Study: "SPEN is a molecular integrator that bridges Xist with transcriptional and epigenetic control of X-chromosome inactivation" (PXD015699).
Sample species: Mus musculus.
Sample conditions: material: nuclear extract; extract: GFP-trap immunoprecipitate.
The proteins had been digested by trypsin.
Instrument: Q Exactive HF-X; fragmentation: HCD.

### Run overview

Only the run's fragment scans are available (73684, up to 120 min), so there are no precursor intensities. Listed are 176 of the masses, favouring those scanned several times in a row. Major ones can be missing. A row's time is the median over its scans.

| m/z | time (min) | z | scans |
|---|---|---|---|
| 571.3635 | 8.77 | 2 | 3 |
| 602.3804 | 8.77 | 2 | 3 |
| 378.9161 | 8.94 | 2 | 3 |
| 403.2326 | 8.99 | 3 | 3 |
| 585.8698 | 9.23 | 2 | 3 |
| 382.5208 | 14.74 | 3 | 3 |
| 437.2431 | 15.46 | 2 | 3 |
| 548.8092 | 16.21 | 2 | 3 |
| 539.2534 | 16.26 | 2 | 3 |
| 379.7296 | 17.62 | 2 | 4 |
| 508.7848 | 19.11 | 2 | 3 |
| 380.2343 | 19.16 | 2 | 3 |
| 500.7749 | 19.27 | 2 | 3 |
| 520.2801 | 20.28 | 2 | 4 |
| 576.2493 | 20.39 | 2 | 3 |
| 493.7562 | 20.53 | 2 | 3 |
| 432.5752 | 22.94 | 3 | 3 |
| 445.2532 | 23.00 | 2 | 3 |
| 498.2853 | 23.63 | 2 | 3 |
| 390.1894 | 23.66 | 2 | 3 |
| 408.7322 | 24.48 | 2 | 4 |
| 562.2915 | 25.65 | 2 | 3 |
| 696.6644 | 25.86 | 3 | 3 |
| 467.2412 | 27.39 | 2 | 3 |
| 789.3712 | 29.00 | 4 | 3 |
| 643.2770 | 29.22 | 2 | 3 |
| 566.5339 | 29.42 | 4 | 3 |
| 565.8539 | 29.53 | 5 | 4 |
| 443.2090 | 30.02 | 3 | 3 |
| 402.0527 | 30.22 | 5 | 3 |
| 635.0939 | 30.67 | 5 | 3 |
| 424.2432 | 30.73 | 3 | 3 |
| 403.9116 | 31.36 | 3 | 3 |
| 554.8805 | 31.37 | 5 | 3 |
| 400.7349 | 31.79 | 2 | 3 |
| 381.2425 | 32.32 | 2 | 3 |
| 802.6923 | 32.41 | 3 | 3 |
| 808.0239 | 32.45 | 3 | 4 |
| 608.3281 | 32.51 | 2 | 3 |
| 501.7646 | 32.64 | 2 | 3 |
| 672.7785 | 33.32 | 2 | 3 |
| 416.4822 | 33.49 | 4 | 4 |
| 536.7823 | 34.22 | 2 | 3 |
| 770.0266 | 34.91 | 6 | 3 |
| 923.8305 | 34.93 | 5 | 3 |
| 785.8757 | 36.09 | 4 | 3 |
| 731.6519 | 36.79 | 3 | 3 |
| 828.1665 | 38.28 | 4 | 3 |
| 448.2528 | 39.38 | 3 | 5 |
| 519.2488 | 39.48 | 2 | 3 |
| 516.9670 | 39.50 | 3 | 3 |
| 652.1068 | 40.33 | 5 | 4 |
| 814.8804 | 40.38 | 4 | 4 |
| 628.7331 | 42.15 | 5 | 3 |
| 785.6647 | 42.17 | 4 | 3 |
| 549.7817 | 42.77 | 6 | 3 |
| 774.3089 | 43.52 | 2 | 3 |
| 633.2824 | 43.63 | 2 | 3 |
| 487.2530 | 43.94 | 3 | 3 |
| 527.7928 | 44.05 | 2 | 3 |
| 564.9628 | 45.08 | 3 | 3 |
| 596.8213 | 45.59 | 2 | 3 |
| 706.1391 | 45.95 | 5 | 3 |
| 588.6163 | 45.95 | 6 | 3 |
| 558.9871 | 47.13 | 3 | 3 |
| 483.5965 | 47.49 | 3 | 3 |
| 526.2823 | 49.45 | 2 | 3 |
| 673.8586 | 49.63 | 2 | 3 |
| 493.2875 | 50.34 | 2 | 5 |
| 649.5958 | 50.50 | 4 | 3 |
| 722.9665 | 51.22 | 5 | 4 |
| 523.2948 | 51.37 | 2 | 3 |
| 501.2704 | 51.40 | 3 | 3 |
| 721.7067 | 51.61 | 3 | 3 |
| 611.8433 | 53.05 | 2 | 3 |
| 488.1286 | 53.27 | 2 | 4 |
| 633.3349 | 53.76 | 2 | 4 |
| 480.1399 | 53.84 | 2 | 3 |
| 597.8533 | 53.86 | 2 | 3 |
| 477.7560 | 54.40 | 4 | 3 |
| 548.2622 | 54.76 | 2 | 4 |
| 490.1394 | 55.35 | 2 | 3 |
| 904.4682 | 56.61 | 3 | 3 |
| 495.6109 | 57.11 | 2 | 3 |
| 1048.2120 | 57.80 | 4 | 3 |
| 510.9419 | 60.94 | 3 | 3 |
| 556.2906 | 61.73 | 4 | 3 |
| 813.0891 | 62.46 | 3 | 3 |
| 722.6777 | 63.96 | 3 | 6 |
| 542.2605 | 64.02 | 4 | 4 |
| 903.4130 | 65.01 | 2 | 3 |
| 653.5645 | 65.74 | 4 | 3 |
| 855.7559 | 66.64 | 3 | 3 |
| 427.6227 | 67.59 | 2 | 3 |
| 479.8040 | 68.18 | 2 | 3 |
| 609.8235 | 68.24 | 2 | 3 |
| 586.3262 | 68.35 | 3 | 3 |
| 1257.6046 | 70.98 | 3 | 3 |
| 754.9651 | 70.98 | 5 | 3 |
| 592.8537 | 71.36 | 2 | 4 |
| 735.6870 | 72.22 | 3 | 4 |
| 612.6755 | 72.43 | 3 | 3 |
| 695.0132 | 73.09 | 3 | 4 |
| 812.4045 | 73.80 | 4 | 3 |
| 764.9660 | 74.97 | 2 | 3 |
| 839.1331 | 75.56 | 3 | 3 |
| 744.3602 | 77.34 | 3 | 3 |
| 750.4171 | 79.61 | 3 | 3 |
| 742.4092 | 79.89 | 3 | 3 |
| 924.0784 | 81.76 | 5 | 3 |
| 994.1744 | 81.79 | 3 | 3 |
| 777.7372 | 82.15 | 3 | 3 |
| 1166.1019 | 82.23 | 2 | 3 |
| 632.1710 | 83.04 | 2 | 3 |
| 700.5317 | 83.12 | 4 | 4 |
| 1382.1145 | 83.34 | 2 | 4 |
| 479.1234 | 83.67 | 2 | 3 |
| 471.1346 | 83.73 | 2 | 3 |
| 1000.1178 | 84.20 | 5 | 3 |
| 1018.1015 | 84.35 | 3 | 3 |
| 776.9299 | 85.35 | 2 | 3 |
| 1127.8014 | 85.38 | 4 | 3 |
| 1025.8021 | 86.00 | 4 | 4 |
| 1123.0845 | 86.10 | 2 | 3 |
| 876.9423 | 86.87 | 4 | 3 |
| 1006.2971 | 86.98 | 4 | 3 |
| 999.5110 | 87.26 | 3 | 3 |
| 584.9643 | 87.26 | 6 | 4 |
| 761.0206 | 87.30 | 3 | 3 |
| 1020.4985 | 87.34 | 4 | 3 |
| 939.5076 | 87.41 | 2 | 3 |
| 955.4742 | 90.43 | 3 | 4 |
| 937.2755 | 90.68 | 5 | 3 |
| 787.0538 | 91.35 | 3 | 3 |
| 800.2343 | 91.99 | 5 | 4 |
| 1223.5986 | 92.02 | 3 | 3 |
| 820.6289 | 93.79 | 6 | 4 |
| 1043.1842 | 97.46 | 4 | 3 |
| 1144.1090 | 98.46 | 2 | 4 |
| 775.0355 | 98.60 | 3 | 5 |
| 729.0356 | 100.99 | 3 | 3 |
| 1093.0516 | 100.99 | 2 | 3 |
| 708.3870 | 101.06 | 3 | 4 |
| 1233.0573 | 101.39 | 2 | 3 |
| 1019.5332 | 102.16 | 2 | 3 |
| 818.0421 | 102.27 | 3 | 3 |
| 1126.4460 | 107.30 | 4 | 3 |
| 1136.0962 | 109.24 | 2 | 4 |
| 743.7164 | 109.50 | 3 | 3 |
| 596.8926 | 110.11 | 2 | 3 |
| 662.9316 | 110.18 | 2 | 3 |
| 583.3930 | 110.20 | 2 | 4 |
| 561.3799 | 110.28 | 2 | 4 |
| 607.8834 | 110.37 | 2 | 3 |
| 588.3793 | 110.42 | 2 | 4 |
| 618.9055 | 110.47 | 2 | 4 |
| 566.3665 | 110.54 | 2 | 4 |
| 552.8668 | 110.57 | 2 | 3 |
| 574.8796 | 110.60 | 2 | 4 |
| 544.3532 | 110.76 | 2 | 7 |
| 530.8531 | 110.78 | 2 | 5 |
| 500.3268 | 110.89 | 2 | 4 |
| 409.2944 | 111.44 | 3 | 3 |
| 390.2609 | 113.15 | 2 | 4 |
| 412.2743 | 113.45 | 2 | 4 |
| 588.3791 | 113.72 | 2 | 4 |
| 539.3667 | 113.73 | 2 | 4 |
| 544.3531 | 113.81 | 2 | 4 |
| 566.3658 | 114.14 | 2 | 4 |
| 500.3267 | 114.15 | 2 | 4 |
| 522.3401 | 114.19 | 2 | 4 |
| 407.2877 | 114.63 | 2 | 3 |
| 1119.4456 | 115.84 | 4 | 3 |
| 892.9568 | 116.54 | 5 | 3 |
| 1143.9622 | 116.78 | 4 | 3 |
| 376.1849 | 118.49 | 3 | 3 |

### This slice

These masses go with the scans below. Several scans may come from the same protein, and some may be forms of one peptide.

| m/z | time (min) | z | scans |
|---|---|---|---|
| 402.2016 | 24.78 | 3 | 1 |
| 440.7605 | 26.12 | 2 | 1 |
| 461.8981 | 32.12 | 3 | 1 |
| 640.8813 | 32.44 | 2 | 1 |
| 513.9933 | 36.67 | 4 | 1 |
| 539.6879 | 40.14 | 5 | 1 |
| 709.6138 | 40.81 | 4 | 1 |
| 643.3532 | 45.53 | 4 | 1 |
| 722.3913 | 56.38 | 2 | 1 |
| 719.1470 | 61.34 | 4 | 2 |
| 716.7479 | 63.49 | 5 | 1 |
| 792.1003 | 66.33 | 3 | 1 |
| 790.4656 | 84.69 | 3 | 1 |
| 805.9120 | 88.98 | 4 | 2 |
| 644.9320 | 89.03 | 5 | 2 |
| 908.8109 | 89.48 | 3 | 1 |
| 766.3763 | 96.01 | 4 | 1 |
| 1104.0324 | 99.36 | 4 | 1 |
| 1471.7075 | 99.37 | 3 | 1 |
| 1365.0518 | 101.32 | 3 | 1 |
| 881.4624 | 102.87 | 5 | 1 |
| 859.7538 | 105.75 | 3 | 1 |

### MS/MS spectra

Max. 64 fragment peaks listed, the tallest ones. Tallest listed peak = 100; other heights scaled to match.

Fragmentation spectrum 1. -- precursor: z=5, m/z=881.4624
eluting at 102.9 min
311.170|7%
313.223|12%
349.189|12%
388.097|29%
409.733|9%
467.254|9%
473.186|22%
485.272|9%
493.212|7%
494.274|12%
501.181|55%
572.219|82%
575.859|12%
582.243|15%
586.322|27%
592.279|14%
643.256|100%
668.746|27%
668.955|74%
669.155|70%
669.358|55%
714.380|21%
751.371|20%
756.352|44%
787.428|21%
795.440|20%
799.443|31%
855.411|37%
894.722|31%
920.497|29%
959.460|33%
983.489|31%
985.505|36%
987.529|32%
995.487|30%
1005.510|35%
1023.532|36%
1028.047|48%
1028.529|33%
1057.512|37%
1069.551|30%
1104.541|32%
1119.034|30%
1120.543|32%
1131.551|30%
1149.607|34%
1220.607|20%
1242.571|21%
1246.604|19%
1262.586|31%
Peptide: unidentified

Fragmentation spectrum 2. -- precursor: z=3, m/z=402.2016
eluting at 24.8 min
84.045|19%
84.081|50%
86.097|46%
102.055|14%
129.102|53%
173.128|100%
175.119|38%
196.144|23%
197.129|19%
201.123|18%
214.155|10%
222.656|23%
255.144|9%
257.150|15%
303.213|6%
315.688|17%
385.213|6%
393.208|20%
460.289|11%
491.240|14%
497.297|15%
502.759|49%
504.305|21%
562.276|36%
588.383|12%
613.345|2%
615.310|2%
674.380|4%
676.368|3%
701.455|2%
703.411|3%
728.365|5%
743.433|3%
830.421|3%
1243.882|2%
Peptide: no confident match

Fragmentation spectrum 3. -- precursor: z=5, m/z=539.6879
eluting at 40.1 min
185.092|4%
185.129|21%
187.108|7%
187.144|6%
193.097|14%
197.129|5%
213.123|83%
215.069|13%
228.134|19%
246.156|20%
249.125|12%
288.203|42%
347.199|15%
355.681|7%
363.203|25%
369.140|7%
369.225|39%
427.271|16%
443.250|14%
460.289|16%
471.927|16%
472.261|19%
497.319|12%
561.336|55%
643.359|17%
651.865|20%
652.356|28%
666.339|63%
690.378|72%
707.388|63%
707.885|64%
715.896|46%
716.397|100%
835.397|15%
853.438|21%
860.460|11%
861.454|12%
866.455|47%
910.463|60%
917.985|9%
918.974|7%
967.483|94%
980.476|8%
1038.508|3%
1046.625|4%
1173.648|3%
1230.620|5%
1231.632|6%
Peptide: TIRDDHELHIHPASVLYAEKPPR (probable, 90%)
Source protein: Probable ATP-dependent RNA helicase DHX35 (Dhx35, A2ACQ1)
Assignments: 369.225 [y3] | 443.250 [y12³⁺] | 497.319 [y4] | 860.460 [y7] | 917.985 [b16²⁺] | 980.476 [b8] | 187.144 [a2] | 1231.632 [y21-H2O²⁺] | 1230.620 [b10] | 197.129 [b2-H2O]

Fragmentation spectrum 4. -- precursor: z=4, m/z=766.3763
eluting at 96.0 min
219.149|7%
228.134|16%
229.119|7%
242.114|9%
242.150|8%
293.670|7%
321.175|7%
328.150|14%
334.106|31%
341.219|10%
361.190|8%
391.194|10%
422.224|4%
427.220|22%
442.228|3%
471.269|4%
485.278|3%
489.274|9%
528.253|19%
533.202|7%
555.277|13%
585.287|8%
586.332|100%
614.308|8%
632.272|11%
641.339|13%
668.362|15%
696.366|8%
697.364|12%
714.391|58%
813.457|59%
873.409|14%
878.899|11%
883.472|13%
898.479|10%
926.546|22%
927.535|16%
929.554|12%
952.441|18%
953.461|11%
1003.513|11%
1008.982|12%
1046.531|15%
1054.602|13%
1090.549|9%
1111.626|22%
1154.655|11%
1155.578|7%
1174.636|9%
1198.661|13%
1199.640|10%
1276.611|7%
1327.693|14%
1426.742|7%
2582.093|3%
Peptide: SQNRNGEFVLMHVDEFIYELLHSER (probable, 90%)
Source protein: Pre-mRNA-splicing factor 38A (Prpf38a, Q4FK66)
Assignments: 528.253 [y4] | 952.441 [b16²⁺] | 1046.531 [y8] | 883.472 [y7] | 641.339 [y5] | 1008.982 [b17²⁺] | 878.899 [b15²⁺] | 391.194 [y3] | 321.175 [y5²⁺] | 1276.611 [b11] | 442.228 [y7²⁺]

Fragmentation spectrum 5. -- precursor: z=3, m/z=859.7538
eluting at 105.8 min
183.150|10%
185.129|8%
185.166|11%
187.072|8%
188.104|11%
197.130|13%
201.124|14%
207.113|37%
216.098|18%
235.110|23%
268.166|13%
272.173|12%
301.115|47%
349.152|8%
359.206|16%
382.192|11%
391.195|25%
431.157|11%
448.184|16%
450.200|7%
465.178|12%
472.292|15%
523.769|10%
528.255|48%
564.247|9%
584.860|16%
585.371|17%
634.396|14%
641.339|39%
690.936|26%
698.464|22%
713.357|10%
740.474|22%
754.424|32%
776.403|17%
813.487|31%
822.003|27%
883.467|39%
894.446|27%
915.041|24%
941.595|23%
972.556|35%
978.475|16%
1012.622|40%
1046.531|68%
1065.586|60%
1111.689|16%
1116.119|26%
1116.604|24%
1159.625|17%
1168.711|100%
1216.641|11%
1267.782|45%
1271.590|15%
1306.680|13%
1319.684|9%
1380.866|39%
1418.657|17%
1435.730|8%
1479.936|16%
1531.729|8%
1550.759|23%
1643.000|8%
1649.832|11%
Relative to scan 4, the neutral mass is about 485.24 Da lighter. The peaks in common include scan 4's y3, y4, y5, y7 and y8.
Peptide: NGEFVLMHVDEFIYELLHSER (confident, 99%)
Source protein: Pre-mRNA-splicing factor 38A (Prpf38a, Q4FK66)
Assignments: 1046.531 [y8] | 528.255 [y4] | 301.115 [b3] | 641.339 [y5] | 883.467 [y7] | 754.424 [y6] | 391.195 [y3] | 1550.759 [y12] | 1159.625 [y9] | 1418.657 [b12] | 448.184 [b4] | 1271.590 [b11] | 1306.680 [y10] | 1649.832 [y13] | 431.157 [b4-NH3] | 382.192 [int LMH] | 523.769 [y8²⁺] | 1435.730 [y11] | 1531.729 [b13]

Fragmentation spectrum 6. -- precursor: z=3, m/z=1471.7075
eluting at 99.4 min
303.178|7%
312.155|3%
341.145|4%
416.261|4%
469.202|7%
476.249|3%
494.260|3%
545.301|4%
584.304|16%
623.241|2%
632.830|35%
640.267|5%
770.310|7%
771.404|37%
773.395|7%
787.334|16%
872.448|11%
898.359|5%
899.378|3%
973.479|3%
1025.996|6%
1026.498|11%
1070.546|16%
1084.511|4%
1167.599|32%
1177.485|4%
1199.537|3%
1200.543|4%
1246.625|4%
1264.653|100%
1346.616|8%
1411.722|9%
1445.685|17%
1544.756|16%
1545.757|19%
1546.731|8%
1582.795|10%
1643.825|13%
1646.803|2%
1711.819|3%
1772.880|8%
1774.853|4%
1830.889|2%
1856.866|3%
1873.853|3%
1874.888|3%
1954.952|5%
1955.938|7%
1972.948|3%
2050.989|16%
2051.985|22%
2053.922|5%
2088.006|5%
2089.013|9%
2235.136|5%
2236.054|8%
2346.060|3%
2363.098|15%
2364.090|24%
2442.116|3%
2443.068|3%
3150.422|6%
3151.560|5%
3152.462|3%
Peptide: VAYAQIDWHDFVVVETVDFQPNEQGNFPPPTTPEELGAR (confident, 99%)
Source protein: Splicing factor 3A subunit 1 (Sf3a1, Q8K4Z5)
Assignments: 1264.653 [y12] | 771.404 [y7] | 632.830 [y12²⁺] | 1167.599 [y11] | 2051.985 [y19 13C] | 1545.757 [b13 13C] | 1445.685 [b12] | 584.304 [y11²⁺] | 1544.756 [b13] | 1070.546 [y10] | 2050.989 [y19] | 1643.825 [b14] | 872.448 [y8] | 1026.498 [y19²⁺ 13C] | 1582.795 [y15] | 2089.013 [b18 13C] | 1411.722 [y13] | 1346.616 [b11] | 1772.880 [b15] | 303.178 [y3] | 469.202 [int QPNE] | 1955.938 [b17-NH3] | 1025.996 [y19²⁺] | 640.267 [int PNEQGN] | 1954.952 [b17-H2O] | 2088.006 [b18] | 545.301 [y5] | 416.261 [y4] | 1084.511 [b9] | 341.145 [int PNE] | 1200.543 [b10 13C] | 1199.537 [b10] | 1711.819 [b30-H2O²⁺] | 476.249 [int YAQI] | 1856.866 [b16-NH3] | 494.260 [int PPPTT]

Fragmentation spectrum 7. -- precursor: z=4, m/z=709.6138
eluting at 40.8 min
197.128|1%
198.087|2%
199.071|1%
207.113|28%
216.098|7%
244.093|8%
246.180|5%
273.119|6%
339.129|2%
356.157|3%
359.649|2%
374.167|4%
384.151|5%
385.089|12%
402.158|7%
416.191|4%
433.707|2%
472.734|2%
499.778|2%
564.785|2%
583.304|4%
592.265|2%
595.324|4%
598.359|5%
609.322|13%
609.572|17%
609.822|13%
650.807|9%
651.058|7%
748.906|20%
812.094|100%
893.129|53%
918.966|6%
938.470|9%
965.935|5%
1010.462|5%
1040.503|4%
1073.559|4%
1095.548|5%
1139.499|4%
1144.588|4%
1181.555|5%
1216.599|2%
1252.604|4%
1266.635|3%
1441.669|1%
Peptide: SAGGEPGLEAGRAADSGERPLATSPPGTVK (probable, 90%)
Source protein: Widely-interspaced zinc finger motifs (Wiz, F6ZBR8)
Assignments: 812.094 [y25³⁺] | 893.129 [y28³⁺] | 748.906 [y15²⁺] | 244.093 [int GGE] | 402.158 [b5] | 216.098 [b3] | 273.119 [b4] | 384.151 [b5-H2O] | 598.359 [y6] | 246.180 [y2] | 374.167 [a5] | 198.087 [b3-H2O] | 1216.599 [b26²⁺]

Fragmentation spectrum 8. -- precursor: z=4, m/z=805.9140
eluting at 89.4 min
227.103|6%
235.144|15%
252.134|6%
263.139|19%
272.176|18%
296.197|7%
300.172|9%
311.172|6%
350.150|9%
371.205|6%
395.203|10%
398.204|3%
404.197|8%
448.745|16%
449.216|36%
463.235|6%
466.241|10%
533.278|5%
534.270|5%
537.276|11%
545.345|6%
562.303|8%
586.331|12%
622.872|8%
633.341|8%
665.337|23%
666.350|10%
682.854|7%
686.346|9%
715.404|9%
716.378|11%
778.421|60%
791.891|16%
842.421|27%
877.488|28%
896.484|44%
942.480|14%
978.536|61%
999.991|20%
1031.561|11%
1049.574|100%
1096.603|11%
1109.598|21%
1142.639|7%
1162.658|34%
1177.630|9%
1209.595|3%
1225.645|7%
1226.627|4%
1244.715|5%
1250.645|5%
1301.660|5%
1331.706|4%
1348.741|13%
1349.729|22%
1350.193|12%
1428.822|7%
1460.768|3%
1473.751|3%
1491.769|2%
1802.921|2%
Peptide: GIIRPGSLDAEIDSLTSMLADLDGGRSHAPR (probable, 90%)
Source protein: Thyroid receptor-interacting protein 6 (Trip6, Q9Z1Y4)
Assignments: 842.421 [y16²⁺] | 1109.598 [b11] | 999.991 [y19²⁺] | 272.176 [y2] | 791.891 [y15²⁺] | 942.480 [y18²⁺] | 682.854 [y13²⁺] | 463.235 [y4-NH3] | 533.278 [y10²⁺]
Probably co-isolated: ISLPLPTFSSLNLRETNLESLPLVDTHSK (4+, m/z 806.19): 371.205 [y3] | 686.346 [y6] | 896.484 [y8] | 1096.603 [y10] | 1225.645 [y11]

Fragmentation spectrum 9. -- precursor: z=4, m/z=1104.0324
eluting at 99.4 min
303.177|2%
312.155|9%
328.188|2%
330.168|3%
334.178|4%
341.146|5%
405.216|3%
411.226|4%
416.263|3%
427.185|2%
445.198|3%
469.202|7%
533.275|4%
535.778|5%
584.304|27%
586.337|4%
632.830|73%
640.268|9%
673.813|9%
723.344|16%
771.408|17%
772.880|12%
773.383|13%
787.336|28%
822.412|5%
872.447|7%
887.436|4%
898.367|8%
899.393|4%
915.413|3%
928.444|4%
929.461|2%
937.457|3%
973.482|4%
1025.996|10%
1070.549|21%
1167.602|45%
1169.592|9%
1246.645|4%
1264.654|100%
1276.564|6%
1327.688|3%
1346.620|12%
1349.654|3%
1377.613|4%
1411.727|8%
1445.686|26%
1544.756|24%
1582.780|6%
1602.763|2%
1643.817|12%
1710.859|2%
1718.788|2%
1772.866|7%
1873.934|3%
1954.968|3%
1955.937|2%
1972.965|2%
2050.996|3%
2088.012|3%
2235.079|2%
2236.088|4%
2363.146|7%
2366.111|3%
The same neutral mass as scan 6, in a different charge state and at about the same time. Recurring here: scan 6's y11, y11²⁺, y12, y12²⁺, y13, y15, y19 and y19²⁺.
Peptide: VAYAQIDWHDFVVVETVDFQPNEQGNFPPPTTPEELGAR (confident, 99%)
Source protein: Splicing factor 3A subunit 1 (Sf3a1, Q8K4Z5)
Assignments: 1264.654 [y12] | 632.830 [y12²⁺] | 1167.602 [y11] | 584.304 [y11²⁺] | 1445.686 [b12] | 1544.756 [b13] | 1070.549 [y10] | 771.408 [y7] | 723.344 [b12²⁺] | 773.383 [b13²⁺ 13C] | 1643.817 [b14] | 772.880 [b13²⁺] | 1346.620 [b11] | 1025.996 [y19²⁺] | 312.155 [int VET-H2O] | 673.813 [b11²⁺] | 640.268 [int PNEQGN] | 1411.727 [y13] | 2363.146 [b20] | 872.447 [y8] | 469.202 [int QPNE] | 1772.866 [b15] | 1582.780 [y15] | 535.778 [y10²⁺] | 341.146 [int PNE] | 822.412 [b14²⁺] | 928.444 [b16-H2O²⁺] | 973.482 [y9] | 1246.645 [y12-H2O] | 533.275 [b5] | 334.178 [b3] | 2236.088 [b19 13C] | 416.263 [y4] | 330.168 [int VET] | 1954.968 [b17-H2O] | 2050.996 [y19] | 1873.934 [b16] | 2088.012 [b18] | 405.216 [b4] | 937.457 [b16²⁺] | 929.461 [b8-H2O] | 2235.079 [b19] | 1710.859 [y16] | 1972.965 [b17] | 1955.937 [b17-NH3] | 328.188 [int VVE] | 303.177 [y3]

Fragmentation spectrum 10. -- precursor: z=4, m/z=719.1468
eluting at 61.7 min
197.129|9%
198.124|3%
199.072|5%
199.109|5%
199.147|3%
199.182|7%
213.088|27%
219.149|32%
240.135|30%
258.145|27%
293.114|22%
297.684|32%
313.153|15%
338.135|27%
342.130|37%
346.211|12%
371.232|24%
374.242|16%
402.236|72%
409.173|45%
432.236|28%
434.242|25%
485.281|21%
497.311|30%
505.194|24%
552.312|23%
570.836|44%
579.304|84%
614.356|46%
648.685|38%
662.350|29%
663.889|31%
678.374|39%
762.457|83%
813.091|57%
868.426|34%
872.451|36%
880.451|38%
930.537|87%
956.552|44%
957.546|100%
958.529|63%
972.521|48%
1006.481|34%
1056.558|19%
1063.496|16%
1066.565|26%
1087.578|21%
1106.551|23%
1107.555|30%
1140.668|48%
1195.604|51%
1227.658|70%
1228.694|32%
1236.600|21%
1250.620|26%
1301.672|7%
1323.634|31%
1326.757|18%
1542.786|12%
Peptide: ASKPLPPAPAPDEYLVSPITGEKIPASK (probable, 90%)
Source protein: Splicing factor 3A subunit 1 (Sf3a1, Q8K4Z5)
Assignments: 930.537 [b10] | 762.457 [b8] | 402.236 [y4] | 1227.658 [b24-H2O²⁺] | 958.529 [prec³⁺] | 1140.668 [y11] | 972.521 [b19²⁺] | 614.356 [y12²⁺] | 570.836 [y11²⁺] | 648.685 [y18³⁺] | 342.130 [int PDE] | 297.684 [b6²⁺] | 663.889 [y13²⁺] | 1107.555 [b22-NH3²⁺] | 240.135 [int APA] | 497.311 [b5] | 434.242 [int PPAPA] | 505.194 [int PDEY] | 371.232 [int EKI] | 1056.558 [y20²⁺] | 1326.757 [y13] | 346.211 [b7²⁺]

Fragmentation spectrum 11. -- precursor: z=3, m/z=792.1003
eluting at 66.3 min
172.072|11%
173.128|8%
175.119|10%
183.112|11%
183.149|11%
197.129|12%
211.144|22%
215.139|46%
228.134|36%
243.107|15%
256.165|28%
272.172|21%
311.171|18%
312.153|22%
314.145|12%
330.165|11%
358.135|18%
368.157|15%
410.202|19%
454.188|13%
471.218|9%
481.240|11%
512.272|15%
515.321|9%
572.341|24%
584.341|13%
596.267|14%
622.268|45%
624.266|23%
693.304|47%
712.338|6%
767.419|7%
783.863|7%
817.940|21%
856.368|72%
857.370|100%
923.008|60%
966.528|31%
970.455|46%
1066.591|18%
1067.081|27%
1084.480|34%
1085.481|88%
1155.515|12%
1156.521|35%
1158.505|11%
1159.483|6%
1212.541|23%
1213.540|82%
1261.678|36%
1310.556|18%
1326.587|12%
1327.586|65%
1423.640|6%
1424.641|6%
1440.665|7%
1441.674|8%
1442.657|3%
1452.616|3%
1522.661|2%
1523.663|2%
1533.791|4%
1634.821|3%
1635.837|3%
Peptide: ELSLSPITGSKPSAASYLGPVATK (probable, 90%)
Source protein: Widely-interspaced zinc finger motifs (Wiz, F6ZBR8)
Assignments: 923.008 [y19²⁺] | 215.139 [a2] | 1261.678 [y13] | 966.528 [y20²⁺] | 572.341 [y6] | 312.153 [b3-H2O] | 817.940 [y17²⁺] | 1066.591 [y22²⁺] | 512.272 [b5-H2O] | 584.341 [int PITGSK] | 330.165 [b3] | 515.321 [y5] | 767.419 [y16²⁺]

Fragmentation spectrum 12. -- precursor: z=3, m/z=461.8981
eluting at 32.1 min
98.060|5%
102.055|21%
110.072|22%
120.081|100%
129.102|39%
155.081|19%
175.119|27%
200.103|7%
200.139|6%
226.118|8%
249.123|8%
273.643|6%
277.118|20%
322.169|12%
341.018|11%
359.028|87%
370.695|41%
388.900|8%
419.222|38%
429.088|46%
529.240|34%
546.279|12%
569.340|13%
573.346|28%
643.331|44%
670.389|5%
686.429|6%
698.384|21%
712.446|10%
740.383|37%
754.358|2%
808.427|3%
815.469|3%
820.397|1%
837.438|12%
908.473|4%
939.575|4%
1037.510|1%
Peptide: QAFEAPPPHAYR (confident, 99%)
Source protein: Thyroid receptor-interacting protein 6 (Trip6, Q9Z1Y4)
Assignments: 120.081 [immonium F] | 643.331 [y5] | 370.695 [y6²⁺] | 419.222 [y7²⁺] | 740.383 [y6] | 529.240 [b5-H2O] | 175.119 [y1] | 110.072 [immonium H] | 102.055 [immonium E] | 277.118 [int FE] | 322.169 [y5²⁺] | 546.279 [y4] | 837.438 [y7] | 249.123 [int FE-CO] | 200.103 [b2] | 273.643 [y4²⁺] | 908.473 [y8] | 1037.510 [y9] | 820.397 [b8-H2O]

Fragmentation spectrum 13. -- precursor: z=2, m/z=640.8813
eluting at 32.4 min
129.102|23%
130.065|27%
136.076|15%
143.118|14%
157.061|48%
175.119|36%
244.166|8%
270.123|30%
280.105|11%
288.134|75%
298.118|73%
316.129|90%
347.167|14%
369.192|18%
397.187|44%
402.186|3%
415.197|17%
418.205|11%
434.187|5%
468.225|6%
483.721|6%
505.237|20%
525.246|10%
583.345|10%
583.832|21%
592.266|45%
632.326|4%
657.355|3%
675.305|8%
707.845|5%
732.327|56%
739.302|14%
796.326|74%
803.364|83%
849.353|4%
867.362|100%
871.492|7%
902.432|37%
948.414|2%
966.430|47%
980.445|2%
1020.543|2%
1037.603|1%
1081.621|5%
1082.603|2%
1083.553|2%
Peptide: KAPLTLAGSPTPK (probable, 90%)
Source protein: Widely-interspaced zinc finger motifs (Wiz, F6ZBR8)
Assignments: 129.102 [y1-H2O] | 244.166 [y2] | 871.492 [y9] | 1081.621 [y11] | 657.355 [y7] | 1037.603 [b11]

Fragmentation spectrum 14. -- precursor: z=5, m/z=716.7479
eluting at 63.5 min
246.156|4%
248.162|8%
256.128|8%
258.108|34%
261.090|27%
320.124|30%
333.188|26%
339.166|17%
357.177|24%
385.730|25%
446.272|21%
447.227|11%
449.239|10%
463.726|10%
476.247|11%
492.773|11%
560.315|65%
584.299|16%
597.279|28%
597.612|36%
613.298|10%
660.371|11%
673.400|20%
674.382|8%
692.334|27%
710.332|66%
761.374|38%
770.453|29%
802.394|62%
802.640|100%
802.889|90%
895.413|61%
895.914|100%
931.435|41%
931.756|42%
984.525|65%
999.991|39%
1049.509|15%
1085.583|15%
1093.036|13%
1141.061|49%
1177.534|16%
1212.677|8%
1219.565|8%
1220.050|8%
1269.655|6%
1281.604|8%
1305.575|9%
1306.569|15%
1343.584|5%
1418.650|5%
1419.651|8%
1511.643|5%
Peptide: EMLPGTLHGEPHPSEGPWGTPREDMAPLNLSAR (probable, 90%)
Source protein: Widely-interspaced zinc finger motifs (Wiz, F6ZBR8)
Assignments: 560.315 [y5] | 1141.061 [y21²⁺] | 770.453 [y7] | 261.090 [b2] | 333.188 [y3] | 385.730 [y7²⁺] | 446.272 [y4] | 673.400 [y6] | 1281.604 [b12-H2O] | 246.156 [y2]

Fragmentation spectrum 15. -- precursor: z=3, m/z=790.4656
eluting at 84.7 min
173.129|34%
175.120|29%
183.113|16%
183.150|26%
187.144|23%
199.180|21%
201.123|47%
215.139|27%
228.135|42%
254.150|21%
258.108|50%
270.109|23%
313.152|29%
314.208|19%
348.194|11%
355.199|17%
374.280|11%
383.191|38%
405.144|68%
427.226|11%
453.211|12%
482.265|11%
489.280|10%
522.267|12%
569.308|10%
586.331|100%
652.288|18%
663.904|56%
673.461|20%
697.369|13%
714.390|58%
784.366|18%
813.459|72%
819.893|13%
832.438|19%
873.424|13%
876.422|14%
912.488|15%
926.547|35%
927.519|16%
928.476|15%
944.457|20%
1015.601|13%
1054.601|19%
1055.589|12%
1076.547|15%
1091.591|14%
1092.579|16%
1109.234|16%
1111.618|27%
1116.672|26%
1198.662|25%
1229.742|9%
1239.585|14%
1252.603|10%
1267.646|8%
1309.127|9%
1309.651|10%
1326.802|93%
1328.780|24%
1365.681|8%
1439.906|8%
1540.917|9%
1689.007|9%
Peptide: LNGQGLVFTLPLTDQVSVIKVK (probable, 90%)
Source protein: Splicing factor 3A subunit 1 (Sf3a1, Q8K4Z5)
Assignments: 1326.802 [y12] | 663.904 [y12²⁺] | 228.135 [b2] | 1116.672 [y10] | 673.461 [y6] | 912.488 [b9-H2O] | 1015.601 [y9] | 453.211 [b5-NH3] | 374.280 [y3] | 348.194 [int VFT] | 1540.917 [y14] | 1229.742 [y11] | 1439.906 [y13]

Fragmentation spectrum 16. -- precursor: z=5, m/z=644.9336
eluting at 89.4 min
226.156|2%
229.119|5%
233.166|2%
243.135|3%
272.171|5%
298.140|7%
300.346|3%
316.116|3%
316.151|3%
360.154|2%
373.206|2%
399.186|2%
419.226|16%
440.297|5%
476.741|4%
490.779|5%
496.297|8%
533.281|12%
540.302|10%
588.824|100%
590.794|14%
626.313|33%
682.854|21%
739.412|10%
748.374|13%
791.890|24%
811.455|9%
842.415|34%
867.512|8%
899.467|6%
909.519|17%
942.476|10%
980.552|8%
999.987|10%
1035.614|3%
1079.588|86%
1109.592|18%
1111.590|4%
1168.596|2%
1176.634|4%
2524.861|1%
The same neutral mass as scan 8, at another charge and at about the same time. The peaks in common include that scan's b11, y2, y10²⁺, y13²⁺, y15²⁺, y16²⁺, y18²⁺ and y19²⁺.
Peptide: GIIRPGSLDAEIDSLTSMLADLDGGRSHAPR (confident, 99%)
Source protein: Thyroid receptor-interacting protein 6 (Trip6, Q9Z1Y4)
Assignments: 842.415 [y16²⁺] | 626.313 [y12²⁺] | 791.890 [y15²⁺] | 682.854 [y13²⁺] | 1109.592 [b11] | 909.519 [b9] | 419.226 [y8²⁺] | 590.794 [y11²⁺] | 748.374 [y14²⁺] | 533.281 [y10²⁺] | 999.987 [y19²⁺] | 942.476 [y18²⁺] | 980.552 [b10] | 298.140 [int SLD-H2O] | 490.779 [b10²⁺] | 440.297 [b4] | 272.171 [y2] | 229.119 [int LD] | 476.741 [y9²⁺] | 316.151 [int SLD] | 316.116 [int DAE] | 243.135 [int EI]

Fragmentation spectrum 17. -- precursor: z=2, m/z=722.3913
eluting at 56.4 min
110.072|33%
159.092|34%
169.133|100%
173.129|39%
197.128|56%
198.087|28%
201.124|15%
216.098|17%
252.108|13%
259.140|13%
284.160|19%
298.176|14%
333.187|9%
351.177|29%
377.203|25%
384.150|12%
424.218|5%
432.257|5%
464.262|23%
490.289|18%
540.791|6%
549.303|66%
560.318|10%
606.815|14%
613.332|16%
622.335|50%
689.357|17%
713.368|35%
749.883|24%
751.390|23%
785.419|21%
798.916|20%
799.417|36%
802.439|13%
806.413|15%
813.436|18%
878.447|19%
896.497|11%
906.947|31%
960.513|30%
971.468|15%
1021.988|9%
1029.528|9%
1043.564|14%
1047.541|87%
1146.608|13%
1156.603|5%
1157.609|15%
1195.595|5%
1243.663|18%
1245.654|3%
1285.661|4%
Peptide: SLPVSGTLEQVASR (confident, 99%)
Source protein: Widely-interspaced zinc finger motifs (Wiz, F6ZBR8)
Assignments: 1047.541 [y10] | 622.335 [y12²⁺] | 173.129 [a2] | 960.513 [y9] | 785.419 [y7-NH3] | 284.160 [int PVS] | 1243.663 [y12] | 689.357 [y6] | 613.332 [y12-H2O²⁺] | 201.124 [b2] | 298.176 [b3] | 802.439 [y7] | 1146.608 [y11] | 560.318 [y5] | 333.187 [y3] | 1029.528 [y10-H2O] | 432.257 [y4]
Probably co-isolated: NVHLWTPTEGGSWNVDQRPFVGHTR (4+, m/z 723.36): 351.177 [b3] | 464.262 [b4] | 751.390 [b6] | 813.436 [y7]

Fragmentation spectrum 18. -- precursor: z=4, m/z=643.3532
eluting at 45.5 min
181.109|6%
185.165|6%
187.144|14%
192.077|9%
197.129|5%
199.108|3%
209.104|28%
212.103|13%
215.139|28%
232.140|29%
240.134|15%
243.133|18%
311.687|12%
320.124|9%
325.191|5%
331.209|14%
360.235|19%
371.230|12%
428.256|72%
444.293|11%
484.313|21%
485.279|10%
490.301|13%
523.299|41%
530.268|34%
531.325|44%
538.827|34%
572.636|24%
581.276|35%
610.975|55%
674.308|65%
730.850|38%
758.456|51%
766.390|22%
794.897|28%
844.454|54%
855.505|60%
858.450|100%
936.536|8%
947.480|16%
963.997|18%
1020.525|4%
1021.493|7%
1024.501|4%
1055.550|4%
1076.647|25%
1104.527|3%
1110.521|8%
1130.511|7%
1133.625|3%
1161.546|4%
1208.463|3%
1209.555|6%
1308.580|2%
Peptide: SAGHGRDSDKRPPLGLAPGGLSLVGR (probable, 90%)
Source protein: Widely-interspaced zinc finger motifs (Wiz, F6ZBR8)
Assignments: 858.450 [b17²⁺] | 428.256 [y9²⁺] | 855.505 [y9] | 758.456 [y8] | 531.325 [y5] | 232.140 [y2] | 572.636 [b17³⁺] | 766.390 [b15²⁺] | 963.997 [b20²⁺] | 331.209 [y3] | 212.103 [int PGG] | 371.230 [int GLSL] | 444.293 [y4] | 936.536 [y19-H2O²⁺] | 1055.550 [b22-NH3²⁺]

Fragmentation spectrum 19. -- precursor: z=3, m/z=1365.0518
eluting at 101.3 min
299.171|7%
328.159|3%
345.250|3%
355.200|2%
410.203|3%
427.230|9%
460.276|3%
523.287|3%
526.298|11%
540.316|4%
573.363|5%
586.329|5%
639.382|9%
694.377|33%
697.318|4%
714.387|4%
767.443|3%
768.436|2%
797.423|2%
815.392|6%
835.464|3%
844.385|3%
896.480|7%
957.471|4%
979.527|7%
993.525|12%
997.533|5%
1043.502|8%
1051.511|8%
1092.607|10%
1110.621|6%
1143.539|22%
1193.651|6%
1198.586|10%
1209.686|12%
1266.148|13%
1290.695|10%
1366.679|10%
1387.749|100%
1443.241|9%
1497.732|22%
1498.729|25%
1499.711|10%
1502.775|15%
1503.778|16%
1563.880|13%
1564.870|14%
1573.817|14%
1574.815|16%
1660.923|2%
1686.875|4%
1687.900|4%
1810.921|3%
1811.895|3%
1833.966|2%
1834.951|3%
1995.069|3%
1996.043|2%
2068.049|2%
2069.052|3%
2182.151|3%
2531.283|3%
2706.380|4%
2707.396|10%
Peptide: VQAQVIQETIVPKEPPPEFEFIADPPSISAFDLDVVK (confident, 99%)
Source protein: Splicing factor 3A subunit 1 (Sf3a1, Q8K4Z5)
Assignments: 1387.749 [y13] | 694.377 [y13²⁺] | 1574.815 [y15 13C] | 1503.778 [y14 13C] | 1502.775 [y14] | 1564.870 [b14 13C] | 1573.817 [y15] | 1563.880 [b14] | 1209.686 [b11] | 993.525 [y9] | 526.298 [b5] | 1092.607 [b10-H2O] | 1290.695 [y12] | 427.230 [b4] | 639.382 [b6] | 979.527 [b9-H2O] | 896.480 [b8] | 299.171 [b3] | 1110.621 [b10] | 1193.651 [y11] | 997.533 [b9] | 573.363 [y5] | 697.318 [int PPPEFE] | 767.443 [b7] | 835.464 [y7] | 345.250 [y3] | 328.159 [int QAQ] | 410.203 [b4-NH3] | 460.276 [y4] | 1833.966 [y17] | 1660.923 [b15] | 355.200 [int PKE]

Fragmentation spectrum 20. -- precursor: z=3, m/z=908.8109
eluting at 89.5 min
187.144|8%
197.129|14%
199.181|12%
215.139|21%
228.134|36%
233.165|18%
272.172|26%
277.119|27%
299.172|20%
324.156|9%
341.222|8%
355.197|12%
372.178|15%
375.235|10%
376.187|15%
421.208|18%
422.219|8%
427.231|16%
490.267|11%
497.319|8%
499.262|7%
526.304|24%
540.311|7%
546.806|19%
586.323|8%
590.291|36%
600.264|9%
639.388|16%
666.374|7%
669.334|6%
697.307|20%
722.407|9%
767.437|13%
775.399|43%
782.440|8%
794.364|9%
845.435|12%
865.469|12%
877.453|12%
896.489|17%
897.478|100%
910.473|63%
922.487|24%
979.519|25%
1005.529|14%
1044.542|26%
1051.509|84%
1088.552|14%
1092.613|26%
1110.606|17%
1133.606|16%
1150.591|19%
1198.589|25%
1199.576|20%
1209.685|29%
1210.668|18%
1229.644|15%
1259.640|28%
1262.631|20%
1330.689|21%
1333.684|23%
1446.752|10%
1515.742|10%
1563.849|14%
Against scan 19, this peptide measures about 1368.72 Da lighter. Shared peaks include that scan's b4, b5, b6, b7, b8, b10, b11 and b14.
Peptide: VQAQVIQETIVPKEPPPEFEFIAD (probable, 90%)
Source protein: Splicing factor 3A subunit 1 (Sf3a1, Q8K4Z5)
Assignments: 228.134 [b2] | 1209.685 [b11] | 1092.613 [b10-H2O] | 979.519 [b9-H2O] | 526.304 [b5] | 299.172 [b3] | 421.208 [int EPPP] | 896.489 [b8] | 1110.606 [b10] | 639.388 [b6] | 427.231 [b4] | 1563.849 [b14] | 767.437 [b7] | 355.197 [int PKE] | 1515.742 [y13] | 600.264 [int PPEFE] | 324.156 [int EPP] | 782.440 [b14²⁺]

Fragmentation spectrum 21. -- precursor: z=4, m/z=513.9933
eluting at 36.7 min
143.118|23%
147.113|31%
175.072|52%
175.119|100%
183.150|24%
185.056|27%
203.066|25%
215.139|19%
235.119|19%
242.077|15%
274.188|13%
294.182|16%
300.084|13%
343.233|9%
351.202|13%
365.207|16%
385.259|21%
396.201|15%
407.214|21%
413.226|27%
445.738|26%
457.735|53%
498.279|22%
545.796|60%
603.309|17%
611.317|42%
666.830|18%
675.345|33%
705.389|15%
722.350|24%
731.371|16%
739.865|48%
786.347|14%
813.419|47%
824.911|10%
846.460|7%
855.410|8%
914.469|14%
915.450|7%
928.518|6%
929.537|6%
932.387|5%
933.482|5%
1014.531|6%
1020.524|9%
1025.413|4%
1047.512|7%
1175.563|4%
Peptide: DSDSGLEQMSIGHHIRDR (probable, 90%)
Source protein: Myeloid leukemia factor 2 (Mlf2, Q99KX1)
Assignments: 175.119 [y1] | 545.796 [y9²⁺] | 175.072 [a2] | 739.865 [y12²⁺] | 611.317 [y10²⁺] | 675.345 [y11²⁺] | 185.056 [b2-H2O] | 445.738 [y7²⁺] | 203.066 [b2] | 666.830 [y11-NH3²⁺] | 300.084 [b3-H2O]

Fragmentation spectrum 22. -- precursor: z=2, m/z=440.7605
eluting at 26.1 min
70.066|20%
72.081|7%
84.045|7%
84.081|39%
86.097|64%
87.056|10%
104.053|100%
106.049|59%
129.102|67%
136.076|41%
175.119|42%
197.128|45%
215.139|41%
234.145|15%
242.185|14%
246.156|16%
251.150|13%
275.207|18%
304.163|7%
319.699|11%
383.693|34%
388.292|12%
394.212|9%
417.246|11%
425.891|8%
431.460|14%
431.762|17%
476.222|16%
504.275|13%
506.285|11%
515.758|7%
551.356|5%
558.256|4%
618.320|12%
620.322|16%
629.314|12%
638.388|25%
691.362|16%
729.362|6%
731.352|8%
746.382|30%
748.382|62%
Peptide: EISYLKK (likely, 70%)
Assignments: 129.102 [y1-H2O] | 86.097 [immonium L/I] | 136.076 [immonium Y] | 215.139 [a2] | 84.081 [immonium K-NH3] | 638.388 [y5] | 275.207 [y2] | 388.292 [y3] | 319.699 [y5²⁺] | 84.045 [immonium E-H2O] | 551.356 [y4]
Probably co-isolated: MGANSLER (2+, m/z 439.21): 175.119 [y1] | 304.163 [y2] | 417.246 [y3] | 504.275 [y4] | 618.320 [y5] | 746.382 [y7]

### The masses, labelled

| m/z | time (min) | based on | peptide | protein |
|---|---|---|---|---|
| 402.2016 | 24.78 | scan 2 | unknown | - |
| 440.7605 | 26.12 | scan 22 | EISYLKK (uncertain) | - |
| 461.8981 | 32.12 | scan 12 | QAFEAPPPHAYR | Trip6 |
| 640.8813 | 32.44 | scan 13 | KAPLTLAGSPTPK | Wiz |
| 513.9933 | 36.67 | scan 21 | DSDSGLEQMSIGHHIRDR | Mlf2 |
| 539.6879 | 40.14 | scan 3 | TIRDDHELHIHPASVLYAEKPPR | Dhx35 |
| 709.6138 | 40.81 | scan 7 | SAGGEPGLEAGRAADSGERPLATSPPGTVK | Wiz |
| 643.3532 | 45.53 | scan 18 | SAGHGRDSDKRPPLGLAPGGLSLVGR | Wiz |
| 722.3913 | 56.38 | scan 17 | SLPVSGTLEQVASR | Wiz |
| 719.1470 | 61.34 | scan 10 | ASKPLPPAPAPDEYLVSPITGEKIPASK | Sf3a1 |
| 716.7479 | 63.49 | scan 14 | EMLPGTLHGEPHPSEGPWGTPREDMAPLNLSAR | Wiz |
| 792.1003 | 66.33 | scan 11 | ELSLSPITGSKPSAASYLGPVATK | Wiz |
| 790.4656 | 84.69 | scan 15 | LNGQGLVFTLPLTDQVSVIKVK | Sf3a1 |
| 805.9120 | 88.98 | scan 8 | GIIRPGSLDAEIDSLTSMLADLDGGRSHAPR | Trip6 |
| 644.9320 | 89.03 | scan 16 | GIIRPGSLDAEIDSLTSMLADLDGGRSHAPR | Trip6 |
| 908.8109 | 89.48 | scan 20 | VQAQVIQETIVPKEPPPEFEFIAD | Sf3a1 |
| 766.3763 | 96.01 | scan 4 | SQNRNGEFVLMHVDEFIYELLHSER | Prpf38a |
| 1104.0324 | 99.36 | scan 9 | VAYAQIDWHDFVVVETVDFQPNEQGNFPPPTTPEELGAR | Sf3a1 |
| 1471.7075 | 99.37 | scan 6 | VAYAQIDWHDFVVVETVDFQPNEQGNFPPPTTPEELGAR | Sf3a1 |
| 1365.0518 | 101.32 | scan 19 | VQAQVIQETIVPKEPPPEFEFIADPPSISAFDLDVVK | Sf3a1 |
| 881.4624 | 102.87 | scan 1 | unknown | - |
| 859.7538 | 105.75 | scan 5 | NGEFVLMHVDEFIYELLHSER | Prpf38a |

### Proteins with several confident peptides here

- Scans 4 and 5: 2 peptides of Pre-mRNA-splicing factor 38A (Prpf38a, Q4FK66). These scans cover residues 132-156 of its 312 residues.
- Scans 6, 9, 10, 15, 19 and 20: 5 peptides of Splicing factor 3A subunit 1 (Sf3a1, Q8K4Z5). These scans cover residues 132-168, 269-307, 395-422 and 720-741 of its 791 residues.
- Scans 7, 11, 13, 14, 17 and 18: 6 peptides of Widely-interspaced zinc finger motifs (Wiz, F6ZBR8). These scans cover residues 109-122, 266-278, 596-628, 741-764 and 876-931 of its 1059 residues.
- Scans 8, 12 and 16: 2 peptides of Thyroid receptor-interacting protein 6 (Trip6, Q9Z1Y4). These scans cover residues 86-116 and 121-132 of its 480 residues.